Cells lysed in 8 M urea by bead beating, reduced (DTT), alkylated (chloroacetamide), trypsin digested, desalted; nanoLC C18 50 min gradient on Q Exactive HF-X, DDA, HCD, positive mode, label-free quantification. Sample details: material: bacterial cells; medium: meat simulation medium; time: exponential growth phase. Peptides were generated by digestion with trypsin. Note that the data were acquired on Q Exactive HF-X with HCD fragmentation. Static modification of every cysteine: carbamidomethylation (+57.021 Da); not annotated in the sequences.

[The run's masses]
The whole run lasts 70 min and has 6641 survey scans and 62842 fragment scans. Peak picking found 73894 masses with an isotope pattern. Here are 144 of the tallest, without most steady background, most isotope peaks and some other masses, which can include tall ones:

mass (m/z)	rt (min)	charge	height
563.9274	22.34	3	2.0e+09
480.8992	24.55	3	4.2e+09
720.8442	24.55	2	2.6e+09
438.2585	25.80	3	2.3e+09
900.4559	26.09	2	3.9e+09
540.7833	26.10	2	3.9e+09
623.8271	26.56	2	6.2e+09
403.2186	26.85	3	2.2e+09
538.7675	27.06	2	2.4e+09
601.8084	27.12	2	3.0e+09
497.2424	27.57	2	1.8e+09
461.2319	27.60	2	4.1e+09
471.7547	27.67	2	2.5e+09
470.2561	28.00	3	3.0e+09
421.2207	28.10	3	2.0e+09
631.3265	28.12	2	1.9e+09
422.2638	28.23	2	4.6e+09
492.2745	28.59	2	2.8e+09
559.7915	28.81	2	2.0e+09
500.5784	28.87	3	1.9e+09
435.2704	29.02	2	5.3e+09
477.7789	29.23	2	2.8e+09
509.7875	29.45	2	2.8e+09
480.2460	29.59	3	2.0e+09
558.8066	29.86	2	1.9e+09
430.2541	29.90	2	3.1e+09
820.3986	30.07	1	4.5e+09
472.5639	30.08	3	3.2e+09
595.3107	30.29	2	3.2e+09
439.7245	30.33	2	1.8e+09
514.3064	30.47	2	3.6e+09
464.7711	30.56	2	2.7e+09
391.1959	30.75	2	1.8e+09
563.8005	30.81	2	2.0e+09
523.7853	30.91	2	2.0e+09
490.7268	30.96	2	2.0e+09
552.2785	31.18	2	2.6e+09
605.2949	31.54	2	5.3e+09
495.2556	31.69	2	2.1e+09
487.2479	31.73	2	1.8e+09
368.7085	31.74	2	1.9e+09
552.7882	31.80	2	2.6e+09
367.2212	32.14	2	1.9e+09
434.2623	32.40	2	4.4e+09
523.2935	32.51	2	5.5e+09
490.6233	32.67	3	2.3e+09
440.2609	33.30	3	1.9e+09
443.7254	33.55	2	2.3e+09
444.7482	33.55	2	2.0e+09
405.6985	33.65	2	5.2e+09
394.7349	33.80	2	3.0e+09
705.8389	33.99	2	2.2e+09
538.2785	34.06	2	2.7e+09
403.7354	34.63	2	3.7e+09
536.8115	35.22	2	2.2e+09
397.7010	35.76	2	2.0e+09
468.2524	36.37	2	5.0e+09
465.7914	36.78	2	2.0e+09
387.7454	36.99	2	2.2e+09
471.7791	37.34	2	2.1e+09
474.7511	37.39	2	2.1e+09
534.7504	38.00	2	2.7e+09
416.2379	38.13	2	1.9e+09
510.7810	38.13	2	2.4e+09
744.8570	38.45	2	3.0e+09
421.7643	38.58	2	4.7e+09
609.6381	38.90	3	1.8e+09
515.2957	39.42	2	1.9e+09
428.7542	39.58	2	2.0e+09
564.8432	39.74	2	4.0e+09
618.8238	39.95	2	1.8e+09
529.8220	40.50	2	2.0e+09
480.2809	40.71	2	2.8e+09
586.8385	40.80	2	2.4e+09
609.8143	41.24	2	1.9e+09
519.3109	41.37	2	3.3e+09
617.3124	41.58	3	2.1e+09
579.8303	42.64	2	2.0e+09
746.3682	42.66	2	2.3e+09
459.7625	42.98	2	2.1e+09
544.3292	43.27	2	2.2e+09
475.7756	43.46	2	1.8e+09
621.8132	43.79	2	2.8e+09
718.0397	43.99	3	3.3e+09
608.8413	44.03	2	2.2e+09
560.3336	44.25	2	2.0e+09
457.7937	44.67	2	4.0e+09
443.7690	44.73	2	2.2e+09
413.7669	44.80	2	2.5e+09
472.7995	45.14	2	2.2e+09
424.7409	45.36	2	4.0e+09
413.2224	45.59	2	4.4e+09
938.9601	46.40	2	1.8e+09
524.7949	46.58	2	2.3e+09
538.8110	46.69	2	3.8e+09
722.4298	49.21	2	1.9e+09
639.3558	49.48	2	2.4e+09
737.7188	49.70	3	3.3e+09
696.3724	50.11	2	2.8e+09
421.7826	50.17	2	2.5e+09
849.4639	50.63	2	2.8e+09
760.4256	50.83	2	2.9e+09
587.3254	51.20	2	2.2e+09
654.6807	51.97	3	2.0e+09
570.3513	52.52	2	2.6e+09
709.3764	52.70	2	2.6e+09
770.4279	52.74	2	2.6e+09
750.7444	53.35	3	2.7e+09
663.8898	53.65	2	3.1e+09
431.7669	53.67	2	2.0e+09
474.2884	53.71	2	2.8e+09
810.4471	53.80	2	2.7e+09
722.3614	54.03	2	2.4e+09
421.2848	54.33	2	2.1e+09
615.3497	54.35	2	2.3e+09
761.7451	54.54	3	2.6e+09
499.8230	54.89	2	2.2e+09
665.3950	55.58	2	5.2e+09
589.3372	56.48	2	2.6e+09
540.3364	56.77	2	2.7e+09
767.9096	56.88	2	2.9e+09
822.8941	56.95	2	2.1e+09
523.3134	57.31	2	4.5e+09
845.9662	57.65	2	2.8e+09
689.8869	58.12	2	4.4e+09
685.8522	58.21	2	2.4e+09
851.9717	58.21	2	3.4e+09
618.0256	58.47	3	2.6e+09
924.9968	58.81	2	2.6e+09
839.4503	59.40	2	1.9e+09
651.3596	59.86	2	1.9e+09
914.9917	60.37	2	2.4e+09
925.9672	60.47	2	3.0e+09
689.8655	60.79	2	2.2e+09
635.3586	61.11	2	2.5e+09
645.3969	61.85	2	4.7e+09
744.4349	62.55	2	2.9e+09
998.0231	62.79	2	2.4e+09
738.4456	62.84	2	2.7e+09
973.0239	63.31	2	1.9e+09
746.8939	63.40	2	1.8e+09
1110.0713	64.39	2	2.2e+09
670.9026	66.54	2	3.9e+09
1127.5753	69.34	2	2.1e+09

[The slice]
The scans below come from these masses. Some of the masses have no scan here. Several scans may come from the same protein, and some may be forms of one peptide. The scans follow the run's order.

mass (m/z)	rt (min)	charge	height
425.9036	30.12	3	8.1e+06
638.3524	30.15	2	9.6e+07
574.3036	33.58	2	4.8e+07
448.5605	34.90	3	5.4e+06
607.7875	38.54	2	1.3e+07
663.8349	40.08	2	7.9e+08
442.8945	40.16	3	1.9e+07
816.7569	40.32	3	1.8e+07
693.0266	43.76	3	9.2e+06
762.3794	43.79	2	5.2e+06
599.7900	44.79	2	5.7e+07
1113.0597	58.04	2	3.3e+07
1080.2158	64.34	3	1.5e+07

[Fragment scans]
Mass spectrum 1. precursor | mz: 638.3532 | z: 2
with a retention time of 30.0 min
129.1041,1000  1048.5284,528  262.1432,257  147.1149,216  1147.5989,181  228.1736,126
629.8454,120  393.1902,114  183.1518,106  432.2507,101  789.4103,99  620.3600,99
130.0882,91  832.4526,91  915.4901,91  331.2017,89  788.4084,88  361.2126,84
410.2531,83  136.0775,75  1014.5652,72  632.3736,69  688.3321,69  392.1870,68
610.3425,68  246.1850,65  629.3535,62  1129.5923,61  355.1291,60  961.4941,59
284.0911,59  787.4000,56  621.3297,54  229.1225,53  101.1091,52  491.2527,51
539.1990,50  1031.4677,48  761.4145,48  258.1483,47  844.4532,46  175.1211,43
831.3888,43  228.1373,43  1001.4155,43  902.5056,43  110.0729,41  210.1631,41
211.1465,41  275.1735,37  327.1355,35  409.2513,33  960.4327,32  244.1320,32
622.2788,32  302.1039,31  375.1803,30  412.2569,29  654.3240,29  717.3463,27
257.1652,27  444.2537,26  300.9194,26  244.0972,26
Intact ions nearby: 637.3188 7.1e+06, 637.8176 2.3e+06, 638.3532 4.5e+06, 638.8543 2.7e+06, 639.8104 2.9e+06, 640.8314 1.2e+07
What each peak is: y1 at 147.1149 | y2 at 262.1432 | y3 at 361.2126 | y4 at 432.2507 | y6 at 632.3736 | y7 at 761.4145 | y8 at 832.4526 | y9 at 961.4941 | y10 at 1048.5284 | y11 at 1147.5989 | b2 at 228.1736 | b4 at 444.2537 | b8 at 844.4532 | b9 at 915.4901 | b10 at 1014.5652 | b11 at 1129.5923 | y1-H2O at 129.1041 | y1-NH3 at 130.0882 | y2-H2O at 244.1320 | b2-H2O at 210.1631 | b2-NH3 at 211.1465 | a1 at 101.1091
Best match: KVSEAESIAVDK
Probability correct: 0.99
Source protein: Protein RecA (recA, A0AAW9K4X1)
Likely interfering peptide: EGDALVNNEPSK [z=2] - b3 at 302.1039 | y3 at 331.2017 | y6 at 688.3321 | y7 at 787.4000

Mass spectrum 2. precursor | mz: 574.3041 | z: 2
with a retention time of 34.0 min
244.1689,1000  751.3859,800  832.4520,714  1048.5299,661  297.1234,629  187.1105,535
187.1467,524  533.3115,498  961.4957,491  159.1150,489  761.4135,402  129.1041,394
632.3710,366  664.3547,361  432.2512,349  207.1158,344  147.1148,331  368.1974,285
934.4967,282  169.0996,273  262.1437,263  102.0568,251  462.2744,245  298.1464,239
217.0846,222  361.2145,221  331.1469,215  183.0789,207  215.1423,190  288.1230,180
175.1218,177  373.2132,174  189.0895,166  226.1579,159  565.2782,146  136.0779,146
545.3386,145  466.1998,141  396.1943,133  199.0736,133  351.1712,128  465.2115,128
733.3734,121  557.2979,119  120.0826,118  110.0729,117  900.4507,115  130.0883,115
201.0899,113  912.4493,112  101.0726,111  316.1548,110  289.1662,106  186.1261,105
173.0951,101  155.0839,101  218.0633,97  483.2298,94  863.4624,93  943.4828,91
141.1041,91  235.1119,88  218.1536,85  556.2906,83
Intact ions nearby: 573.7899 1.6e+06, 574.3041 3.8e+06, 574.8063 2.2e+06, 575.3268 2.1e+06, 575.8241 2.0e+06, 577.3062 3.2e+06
Relative to scan 1, this peptide measures about 128.10 Da lighter. The peaks in common include that scan's y2, y3, y4, y6, y7, y8, y9 and y10. Moved by the same mass: scan 1's b4 to 316.1548 (b3 here).
What each peak is: y1 at 147.1148 | y2 at 262.1437 | y3 at 361.2145 | y4 at 432.2512 | y5 at 545.3386 | y6 at 632.3710 | y7 at 761.4135 | y8 at 832.4520 | y9 at 961.4957 | y10 at 1048.5299 | b2 at 187.1105 | b3 at 316.1548 | y1-H2O at 129.1041 | y1-NH3 at 130.0883 | y9-H2O at 943.4828 | b2-H2O at 169.0996 | b3-H2O at 298.1464 | a2 at 159.1150 | int. SEA at 288.1230 | imm E at 102.0568
Best match: VSEAESIAVDK
Probability correct: 0.99
Source protein: Protein RecA (recA, A0AAW9K4X1)

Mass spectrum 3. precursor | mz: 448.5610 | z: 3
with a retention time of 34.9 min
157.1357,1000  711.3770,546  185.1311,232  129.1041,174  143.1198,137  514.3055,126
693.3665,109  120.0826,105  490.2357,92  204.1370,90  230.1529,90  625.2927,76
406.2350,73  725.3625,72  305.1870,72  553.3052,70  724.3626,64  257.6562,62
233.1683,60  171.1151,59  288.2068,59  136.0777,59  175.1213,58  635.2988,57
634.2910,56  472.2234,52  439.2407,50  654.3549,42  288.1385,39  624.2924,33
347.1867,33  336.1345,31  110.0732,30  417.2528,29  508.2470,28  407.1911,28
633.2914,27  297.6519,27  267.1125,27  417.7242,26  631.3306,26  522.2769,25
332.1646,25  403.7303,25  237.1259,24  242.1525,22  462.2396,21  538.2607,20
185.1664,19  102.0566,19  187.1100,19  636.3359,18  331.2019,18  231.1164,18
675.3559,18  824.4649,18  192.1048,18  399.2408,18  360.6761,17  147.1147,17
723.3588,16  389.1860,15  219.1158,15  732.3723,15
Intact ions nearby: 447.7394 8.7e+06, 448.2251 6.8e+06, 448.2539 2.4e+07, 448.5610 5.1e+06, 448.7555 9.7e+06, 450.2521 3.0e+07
What each peak is: y1 at 175.1213 | y2 at 288.2068 | y3 at 417.2528 | y4 at 514.3055 | y4++ at 257.6562 | b3 at 439.2407 | y3-H2O at 399.2408 | b4-CH4SO at 522.2769 | imm E at 102.0566 | imm F at 120.0826 | imm Y at 136.0777
Best match: KYFM(ox)ENPELR picked at isotope +1
Probability correct: 0.75
Also possible: none of these (confidence 0.25)
Source protein: Protein RecA (recA, A0AAW9K4X1), if the peptide is right

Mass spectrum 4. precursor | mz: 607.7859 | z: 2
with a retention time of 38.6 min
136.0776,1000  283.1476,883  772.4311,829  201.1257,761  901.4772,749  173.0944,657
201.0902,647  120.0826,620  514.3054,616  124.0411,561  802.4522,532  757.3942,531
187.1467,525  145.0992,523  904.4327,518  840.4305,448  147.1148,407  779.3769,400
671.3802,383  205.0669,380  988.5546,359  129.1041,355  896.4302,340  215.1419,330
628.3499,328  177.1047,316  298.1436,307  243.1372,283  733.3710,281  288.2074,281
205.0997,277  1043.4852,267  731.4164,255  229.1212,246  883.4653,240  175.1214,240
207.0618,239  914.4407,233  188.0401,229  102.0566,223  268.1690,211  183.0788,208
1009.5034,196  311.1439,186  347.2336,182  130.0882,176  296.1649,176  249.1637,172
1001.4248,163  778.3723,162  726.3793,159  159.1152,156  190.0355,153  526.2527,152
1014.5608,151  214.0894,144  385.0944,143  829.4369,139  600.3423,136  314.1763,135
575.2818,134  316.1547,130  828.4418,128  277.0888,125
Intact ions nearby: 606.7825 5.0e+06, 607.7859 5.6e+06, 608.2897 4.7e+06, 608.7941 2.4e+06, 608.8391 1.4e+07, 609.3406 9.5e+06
What each peak is: y1 at 175.1214 | y2 at 288.2074 | y4 at 514.3054 | y5 at 628.3499 | y6 at 757.3942 | y7 at 904.4327 | y8++ at 526.2527 | b2 at 311.1439 | y7-CH4SO at 840.4305 | a2 at 283.1476 | imm E at 102.0566 | imm F at 120.0826 | imm Y at 136.0776
Best match: YFM(ox)ENPELR
Probability correct: 0.99
Source protein: Protein RecA (recA, A0AAW9K4X1)

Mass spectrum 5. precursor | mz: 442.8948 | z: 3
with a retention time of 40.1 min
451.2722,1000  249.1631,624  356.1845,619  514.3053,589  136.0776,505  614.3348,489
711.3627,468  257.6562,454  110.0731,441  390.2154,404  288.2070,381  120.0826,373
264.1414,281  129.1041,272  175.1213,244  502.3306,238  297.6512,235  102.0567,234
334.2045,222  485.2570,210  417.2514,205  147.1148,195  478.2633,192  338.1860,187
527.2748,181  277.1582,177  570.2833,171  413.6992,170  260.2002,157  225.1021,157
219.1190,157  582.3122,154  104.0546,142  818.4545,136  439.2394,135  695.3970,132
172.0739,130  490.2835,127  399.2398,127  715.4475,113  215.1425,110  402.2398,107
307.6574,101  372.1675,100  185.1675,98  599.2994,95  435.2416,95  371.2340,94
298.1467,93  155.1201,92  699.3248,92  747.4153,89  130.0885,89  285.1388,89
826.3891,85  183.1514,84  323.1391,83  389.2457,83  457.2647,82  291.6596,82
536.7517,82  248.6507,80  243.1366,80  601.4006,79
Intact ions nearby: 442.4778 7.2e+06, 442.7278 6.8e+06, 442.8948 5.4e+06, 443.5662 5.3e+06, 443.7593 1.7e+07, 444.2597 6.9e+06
Against scan 4, the neutral mass is about 112.11 Da heavier. Shared peaks include that scan's y1, y2 and y4.
What each peak is: y1 at 175.1213 | y2 at 288.2070 | y3 at 417.2514 | y4 at 514.3053 | y4++ at 257.6562 | b3 at 439.2394 | b4 at 570.2833 | b5 at 699.3248 | y3-H2O at 399.2398 | y4-H2O++ at 248.6507 | imm E at 102.0567 | imm M at 104.0546 | imm F at 120.0826 | imm Y at 136.0776
Best match: KYFMENPELR
Probability correct: 0.99
Source protein: Protein RecA (recA, A0AAW9K4X1)
Likely interfering peptide: LSHFPIM(ox)VDPSHGTGR [z=4] - b3 at 338.1860 | y4 at 390.2154 | b4 at 485.2570 | y5 at 527.2748 | b5 at 582.3122 | b6 at 695.3970 | y7 at 711.3627 | y8 at 826.3891

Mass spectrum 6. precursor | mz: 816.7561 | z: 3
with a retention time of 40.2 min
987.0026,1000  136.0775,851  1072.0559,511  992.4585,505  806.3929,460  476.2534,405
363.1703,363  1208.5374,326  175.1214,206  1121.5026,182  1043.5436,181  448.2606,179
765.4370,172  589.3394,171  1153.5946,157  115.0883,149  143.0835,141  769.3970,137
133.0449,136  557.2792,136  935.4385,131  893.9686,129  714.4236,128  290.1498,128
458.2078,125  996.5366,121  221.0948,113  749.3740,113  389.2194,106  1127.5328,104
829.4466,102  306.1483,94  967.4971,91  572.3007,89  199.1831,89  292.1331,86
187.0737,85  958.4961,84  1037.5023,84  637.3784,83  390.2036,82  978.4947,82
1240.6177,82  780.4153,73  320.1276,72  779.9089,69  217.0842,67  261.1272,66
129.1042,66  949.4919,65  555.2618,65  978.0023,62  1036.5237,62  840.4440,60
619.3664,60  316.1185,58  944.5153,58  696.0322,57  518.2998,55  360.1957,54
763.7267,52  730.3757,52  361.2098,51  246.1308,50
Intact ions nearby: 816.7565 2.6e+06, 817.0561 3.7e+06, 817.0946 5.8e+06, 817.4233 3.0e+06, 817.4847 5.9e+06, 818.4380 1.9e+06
What each peak is: y3 at 390.2036 | y4 at 518.2998 | y6 at 714.4236 | y8 at 944.5153 | y12++ at 730.3757 | y13++ at 779.9089 | y14++ at 829.4466 | y15++ at 893.9686 | y16++ at 958.4961 | y17++ at 987.0026 | y18++ at 1043.5436 | y19++ at 1072.0559 | y20++ at 1153.5946 | y20+++ at 769.3970 | b2 at 143.0835 | b3 at 306.1483 | b4 at 363.1703 | b5 at 476.2534 | y1-H2O at 129.1042 | y16-H2O++ at 949.4919 | y17-H2O++ at 978.0023 | y17-NH3++ at 978.4947 | a2 at 115.0883 | a5 at 448.2606 | int. GE at 187.0737 | int. YG at 221.0948 | int. AYG at 292.1331 | int. GEE at 316.1185 | imm Y at 136.0775 | y13++ iso1 at 780.4153
Best match: AAYGIGEEVVEEEKTEPVKNEK
Probability correct: 0.99
Source protein: Protein RecA (recA, A0AAW9K4X1)

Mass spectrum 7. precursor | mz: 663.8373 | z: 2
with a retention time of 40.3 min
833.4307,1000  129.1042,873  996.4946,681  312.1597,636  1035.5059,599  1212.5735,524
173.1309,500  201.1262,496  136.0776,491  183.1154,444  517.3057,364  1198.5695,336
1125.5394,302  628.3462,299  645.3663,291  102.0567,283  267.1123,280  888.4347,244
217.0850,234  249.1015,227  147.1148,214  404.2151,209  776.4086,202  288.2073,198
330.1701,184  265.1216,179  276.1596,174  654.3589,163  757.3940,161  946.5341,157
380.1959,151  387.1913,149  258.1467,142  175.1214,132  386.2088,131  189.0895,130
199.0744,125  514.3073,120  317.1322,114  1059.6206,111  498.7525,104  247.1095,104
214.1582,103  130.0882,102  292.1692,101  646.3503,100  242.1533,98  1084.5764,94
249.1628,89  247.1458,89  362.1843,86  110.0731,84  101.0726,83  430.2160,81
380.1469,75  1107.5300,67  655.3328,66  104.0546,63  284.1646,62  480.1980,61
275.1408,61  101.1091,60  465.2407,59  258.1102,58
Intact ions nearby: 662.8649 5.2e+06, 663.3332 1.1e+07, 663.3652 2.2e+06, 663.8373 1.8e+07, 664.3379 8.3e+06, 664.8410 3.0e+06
Same neutral mass as scan 5, in a different charge state and at about the same time. Recurring here: scan 5's y1, y2 and y4.
What each peak is: y1 at 175.1214 | y2 at 288.2073 | y4 at 514.3073 | y5 at 628.3462 | y6 at 757.3940 | y7 at 888.4347 | y8 at 1035.5059 | y9 at 1198.5695 | b2 at 292.1692 | b2-NH3 at 275.1408 | a1 at 101.1091 | imm E at 102.0567 | imm M at 104.0546 | imm Y at 136.0776
Best match: KYFMENPELR
Probability correct: 0.99
Source protein: Protein RecA (recA, A0AAW9K4X1)
Likely interfering peptide: ISEYGMQLQEK [z=2] - y1 at 147.1148 | b2 at 201.1262 | y2 at 276.1596 | b3 at 330.1701 | y4 at 517.3057 | y5 at 645.3663 | y6 at 776.4086 | y7 at 833.4307 | y8 at 996.4946 | y9 at 1125.5394 | y10 at 1212.5735

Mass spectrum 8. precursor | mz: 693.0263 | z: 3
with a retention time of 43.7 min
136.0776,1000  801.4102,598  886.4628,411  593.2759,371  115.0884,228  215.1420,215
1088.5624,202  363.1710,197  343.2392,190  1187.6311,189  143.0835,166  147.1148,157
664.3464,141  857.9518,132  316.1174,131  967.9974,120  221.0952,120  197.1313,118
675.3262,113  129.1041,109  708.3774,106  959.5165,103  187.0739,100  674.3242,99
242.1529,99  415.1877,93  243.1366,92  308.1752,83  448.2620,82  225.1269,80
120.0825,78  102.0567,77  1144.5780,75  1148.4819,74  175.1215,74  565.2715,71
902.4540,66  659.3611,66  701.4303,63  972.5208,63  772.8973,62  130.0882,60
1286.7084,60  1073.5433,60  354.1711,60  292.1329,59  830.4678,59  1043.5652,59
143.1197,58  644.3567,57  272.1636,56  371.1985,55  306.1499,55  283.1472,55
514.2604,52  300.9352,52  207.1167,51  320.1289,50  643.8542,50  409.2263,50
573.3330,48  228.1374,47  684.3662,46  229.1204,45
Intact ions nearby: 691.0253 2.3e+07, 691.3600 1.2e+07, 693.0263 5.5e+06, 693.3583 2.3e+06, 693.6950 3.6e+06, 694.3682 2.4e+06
Compared with scan 6, this peptide measures about 371.19 Da lighter. Recurring here: that scan's b2, b3 and b4. Moved by the same mass, divided by the ion's charge: that scan's y4 to 147.1148 (y1 here), y6 to 343.2392 (y3 here), y8 to 573.3330 (y5 here), y14++ to 643.8542 (y11++ here), y15++ to 708.3774 (y12++ here).
What each peak is: y1 at 147.1148 | y3 at 343.2392 | y5 at 573.3330 | y6 at 701.4303 | y7 at 830.4678 | y8 at 959.5165 | y9 at 1088.5624 | y10 at 1187.6311 | y11 at 1286.7084 | y11++ at 643.8542 | y12++ at 708.3774 | y13++ at 772.8973 | y14++ at 801.4102 | y15++ at 857.9518 | y16++ at 886.4628 | y17++ at 967.9974 | b2 at 143.0835 | b3 at 306.1499 | b4 at 363.1710 | y1-H2O at 129.1041 | y1-NH3 at 130.0882 | a2 at 115.0884 | int. GE at 187.0739 | int. PV at 197.1313 | int. YG at 221.0952 | int. GIG at 228.1374 | int. EV at 229.1204 | int. AYG at 292.1329 | int. GEE at 316.1174 | int. GEEV at 415.1877 | imm E at 102.0567 | imm Y at 136.0776 | y11++ iso1 at 644.3567
Best match: AAYGIGEEVVEEEKTEPVK
Probability correct: 0.99
Source protein: Protein RecA (recA, A0AAW9K4X1)

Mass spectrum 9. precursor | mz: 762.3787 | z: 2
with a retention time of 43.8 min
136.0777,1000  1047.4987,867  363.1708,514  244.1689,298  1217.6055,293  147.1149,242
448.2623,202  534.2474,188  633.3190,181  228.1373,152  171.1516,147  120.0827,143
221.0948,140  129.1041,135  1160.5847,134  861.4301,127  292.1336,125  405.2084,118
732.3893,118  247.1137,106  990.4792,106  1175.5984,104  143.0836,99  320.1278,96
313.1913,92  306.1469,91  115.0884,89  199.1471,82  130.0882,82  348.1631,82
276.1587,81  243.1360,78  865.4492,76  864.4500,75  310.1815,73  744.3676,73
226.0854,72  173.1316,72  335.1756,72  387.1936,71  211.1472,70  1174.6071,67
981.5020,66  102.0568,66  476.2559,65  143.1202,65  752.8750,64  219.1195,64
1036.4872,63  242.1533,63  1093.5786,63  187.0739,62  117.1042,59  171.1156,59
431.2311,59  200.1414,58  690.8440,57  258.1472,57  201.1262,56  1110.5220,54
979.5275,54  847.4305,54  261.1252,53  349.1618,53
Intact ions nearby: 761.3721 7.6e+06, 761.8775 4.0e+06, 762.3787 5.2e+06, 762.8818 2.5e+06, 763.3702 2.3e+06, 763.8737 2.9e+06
What each peak is: y1 at 147.1149 | y2 at 276.1587 | y4 at 534.2474 | y5 at 633.3190 | y6 at 732.3893 | y7 at 861.4301 | y8 at 990.4792 | y9 at 1047.4987 | y10 at 1160.5847 | y11 at 1217.6055 | y12++ at 690.8440 | b2 at 143.0836 | b3 at 306.1469 | b4 at 363.1708 | b5 at 476.2559 | y1-H2O at 129.1041 | y1-NH3 at 130.0882 | y2-H2O at 258.1472 | y3-H2O at 387.1936 | a2 at 115.0884 | a4 at 335.1756 | a5 at 448.2623 | p-H2O++ at 752.8750 | int. GI-CO at 143.1202 | int. GI at 171.1156 | int. VV-CO at 171.1516 | int. GE at 187.0739 | int. VV at 199.1471 | int. YG at 221.0948 | int. GIG at 228.1373 | int. AYG at 292.1336 | imm E at 102.0568 | imm Y at 136.0777
Best match: AAYGIGEEVVEEEK picked at isotope +1
Probability correct: 0.99
Source protein: Protein RecA (recA, A0AAW9K4X1)

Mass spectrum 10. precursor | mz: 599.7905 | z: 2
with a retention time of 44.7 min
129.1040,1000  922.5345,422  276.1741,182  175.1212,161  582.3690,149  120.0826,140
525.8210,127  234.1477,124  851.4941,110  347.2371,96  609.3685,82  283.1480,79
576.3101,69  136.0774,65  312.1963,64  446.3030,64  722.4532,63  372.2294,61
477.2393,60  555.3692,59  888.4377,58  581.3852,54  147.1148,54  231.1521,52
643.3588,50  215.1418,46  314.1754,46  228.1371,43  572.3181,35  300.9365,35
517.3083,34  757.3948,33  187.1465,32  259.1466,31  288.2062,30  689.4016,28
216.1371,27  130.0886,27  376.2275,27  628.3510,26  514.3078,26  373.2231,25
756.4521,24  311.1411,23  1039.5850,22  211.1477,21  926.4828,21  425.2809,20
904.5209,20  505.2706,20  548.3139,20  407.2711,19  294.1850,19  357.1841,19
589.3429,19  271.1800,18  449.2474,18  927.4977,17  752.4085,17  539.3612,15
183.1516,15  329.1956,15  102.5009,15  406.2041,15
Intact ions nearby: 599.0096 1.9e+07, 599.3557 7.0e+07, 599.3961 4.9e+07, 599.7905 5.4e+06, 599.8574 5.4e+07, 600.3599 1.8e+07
Relative to scan 4, this peptide measures about 15.99 Da lighter. Recurring here: scan 4's b2, y1, y2, y4, y5 and y6. Shifted by that mass: that scan's y7 to 888.4377.
What each peak is: y1 at 175.1212 | y2 at 288.2062 | y4 at 514.3078 | y5 at 628.3510 | y6 at 757.3948 | y7 at 888.4377 | b2 at 311.1411 | y2-NH3 at 271.1800 | a2 at 283.1480 | imm F at 120.0826 | imm Y at 136.0774
Best match: YFMENPELR
Probability correct: 0.90
Source protein: Protein RecA (recA, A0AAW9K4X1)
Likely interfering peptide: FKAEIYVLSK [z=2] - y1 at 147.1148 | y2 at 234.1477 | b2 at 276.1741 | y4 at 446.3030 | b5 at 589.3429 | y5 at 609.3685 | y6 at 722.4532 | b6 at 752.4085 | y7 at 851.4941 | y8 at 922.5345

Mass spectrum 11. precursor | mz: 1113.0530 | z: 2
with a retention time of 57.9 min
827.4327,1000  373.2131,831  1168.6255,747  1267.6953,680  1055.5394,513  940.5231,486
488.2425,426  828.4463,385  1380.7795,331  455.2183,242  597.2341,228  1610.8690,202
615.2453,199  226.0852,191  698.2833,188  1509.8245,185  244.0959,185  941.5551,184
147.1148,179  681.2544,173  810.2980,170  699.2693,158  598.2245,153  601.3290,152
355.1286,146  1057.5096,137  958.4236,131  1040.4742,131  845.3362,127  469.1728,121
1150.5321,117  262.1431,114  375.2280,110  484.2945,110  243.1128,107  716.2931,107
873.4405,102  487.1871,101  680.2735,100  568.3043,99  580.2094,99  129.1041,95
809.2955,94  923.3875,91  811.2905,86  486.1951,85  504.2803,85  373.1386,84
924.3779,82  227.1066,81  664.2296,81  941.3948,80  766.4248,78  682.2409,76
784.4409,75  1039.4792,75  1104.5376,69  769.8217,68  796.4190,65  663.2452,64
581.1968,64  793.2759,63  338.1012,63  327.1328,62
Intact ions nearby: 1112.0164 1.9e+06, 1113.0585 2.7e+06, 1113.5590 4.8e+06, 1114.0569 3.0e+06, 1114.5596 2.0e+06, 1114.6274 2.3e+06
What each peak is: y1 at 147.1148 | y3 at 373.2131 | y4 at 488.2425 | y5 at 601.3290 | y7 at 827.4327 | y9 at 1055.5394 | y10 at 1168.6255 | y11 at 1267.6953 | y12 at 1380.7795 | y13 at 1509.8245 | y14 at 1610.8690 | b2 at 244.0959 | b3 at 373.1386 | b4 at 487.1871 | b5 at 615.2453 | b6 at 716.2931 | b7 at 845.3362 | b8 at 958.4236 | y1-H2O at 129.1041 | b2-H2O at 226.0852 | b3-H2O at 355.1286 | b4-H2O at 469.1728 | b5-H2O at 597.2341 | b6-H2O at 698.2833 | b6-NH3 at 699.2693 | b8-NH3 at 941.3948 | b9-H2O at 1039.4792 | b9-NH3 at 1040.4742 | p-NH3++ at 1104.5376 | int. PE at 227.1066 | int. NQ at 243.1128 | int. DLPE at 455.2183
Best match: ENENQTEIVLDLPEIDPEK
Probability correct: 0.90
Source protein: Protein RecA (recA, A0AAW9K4X1)

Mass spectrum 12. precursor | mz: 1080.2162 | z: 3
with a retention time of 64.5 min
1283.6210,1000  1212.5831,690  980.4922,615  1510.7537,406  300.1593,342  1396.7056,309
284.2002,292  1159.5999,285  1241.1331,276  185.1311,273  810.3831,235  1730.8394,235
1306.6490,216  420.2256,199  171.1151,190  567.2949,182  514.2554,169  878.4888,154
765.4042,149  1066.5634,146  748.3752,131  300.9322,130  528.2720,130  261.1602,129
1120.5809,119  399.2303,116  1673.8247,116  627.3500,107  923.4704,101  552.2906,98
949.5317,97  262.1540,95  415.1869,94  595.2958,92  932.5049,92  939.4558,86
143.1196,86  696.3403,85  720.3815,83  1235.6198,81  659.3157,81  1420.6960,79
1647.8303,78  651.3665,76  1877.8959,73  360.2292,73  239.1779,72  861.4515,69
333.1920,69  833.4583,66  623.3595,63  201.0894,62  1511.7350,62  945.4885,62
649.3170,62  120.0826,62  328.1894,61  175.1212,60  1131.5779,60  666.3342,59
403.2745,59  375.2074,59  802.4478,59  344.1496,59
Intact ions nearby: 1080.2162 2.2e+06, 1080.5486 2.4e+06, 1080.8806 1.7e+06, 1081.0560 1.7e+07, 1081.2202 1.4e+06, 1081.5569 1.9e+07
What each peak is: y2 at 261.1602 | y3 at 360.2292 | y8 at 932.5049 | y10 at 1120.5809 | y11 at 1235.6198 | y15 at 1647.8303 | y20++ at 1066.5634 | y22++ at 1159.5999 | y23++ at 1241.1331 | y24++ at 1306.6490 | y26++ at 1420.6960 | y27+++ at 980.4922 | b2 at 171.1151 | b3 at 300.1593 | b4 at 399.2303 | b5 at 514.2554 | b6 at 627.3500 | y10-NH3++ at 552.2906 | y12-NH3++ at 666.3342 | a2 at 143.1196 | int. VDI at 328.1894 | int. EVD at 344.1496 | int. AEVD at 415.1869
Best match: VAEVDIMYGEGISQVGELLDMGSEKDIVNK
Probability correct: 0.90
Source protein: Protein RecA (recA, A0AAW9K4X1)

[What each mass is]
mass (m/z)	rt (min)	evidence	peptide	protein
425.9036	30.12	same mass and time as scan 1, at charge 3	KVSEAESIAVDK	recA
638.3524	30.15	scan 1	KVSEAESIAVDK	recA
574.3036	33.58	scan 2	VSEAESIAVDK	recA
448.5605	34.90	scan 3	KYFM(ox)ENPELR picked at isotope +1 (uncertain)	recA, if the peptide is right
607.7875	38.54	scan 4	YFM(ox)ENPELR	recA
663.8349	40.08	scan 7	KYFMENPELR	recA
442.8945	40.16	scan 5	KYFMENPELR	recA
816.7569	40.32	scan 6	AAYGIGEEVVEEEKTEPVKNEK	recA
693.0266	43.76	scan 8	AAYGIGEEVVEEEKTEPVK	recA
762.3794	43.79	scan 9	AAYGIGEEVVEEEK picked at isotope +1	recA
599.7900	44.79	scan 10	YFMENPELR	recA
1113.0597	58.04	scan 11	ENENQTEIVLDLPEIDPEK	recA
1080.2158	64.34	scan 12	VAEVDIMYGEGISQVGELLDMGSEKDIVNK	recA

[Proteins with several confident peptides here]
- Scans 1, 2, 4, 5, 6, 7, 8, 9, 10, 11 and 12: 9 peptides of Protein RecA (recA, A0AAW9K4X1). These scans cover residues 256-285, 306-315, 324-345, 351-362 and 366-384 of its 384 residues. Scan 3 may belong here too.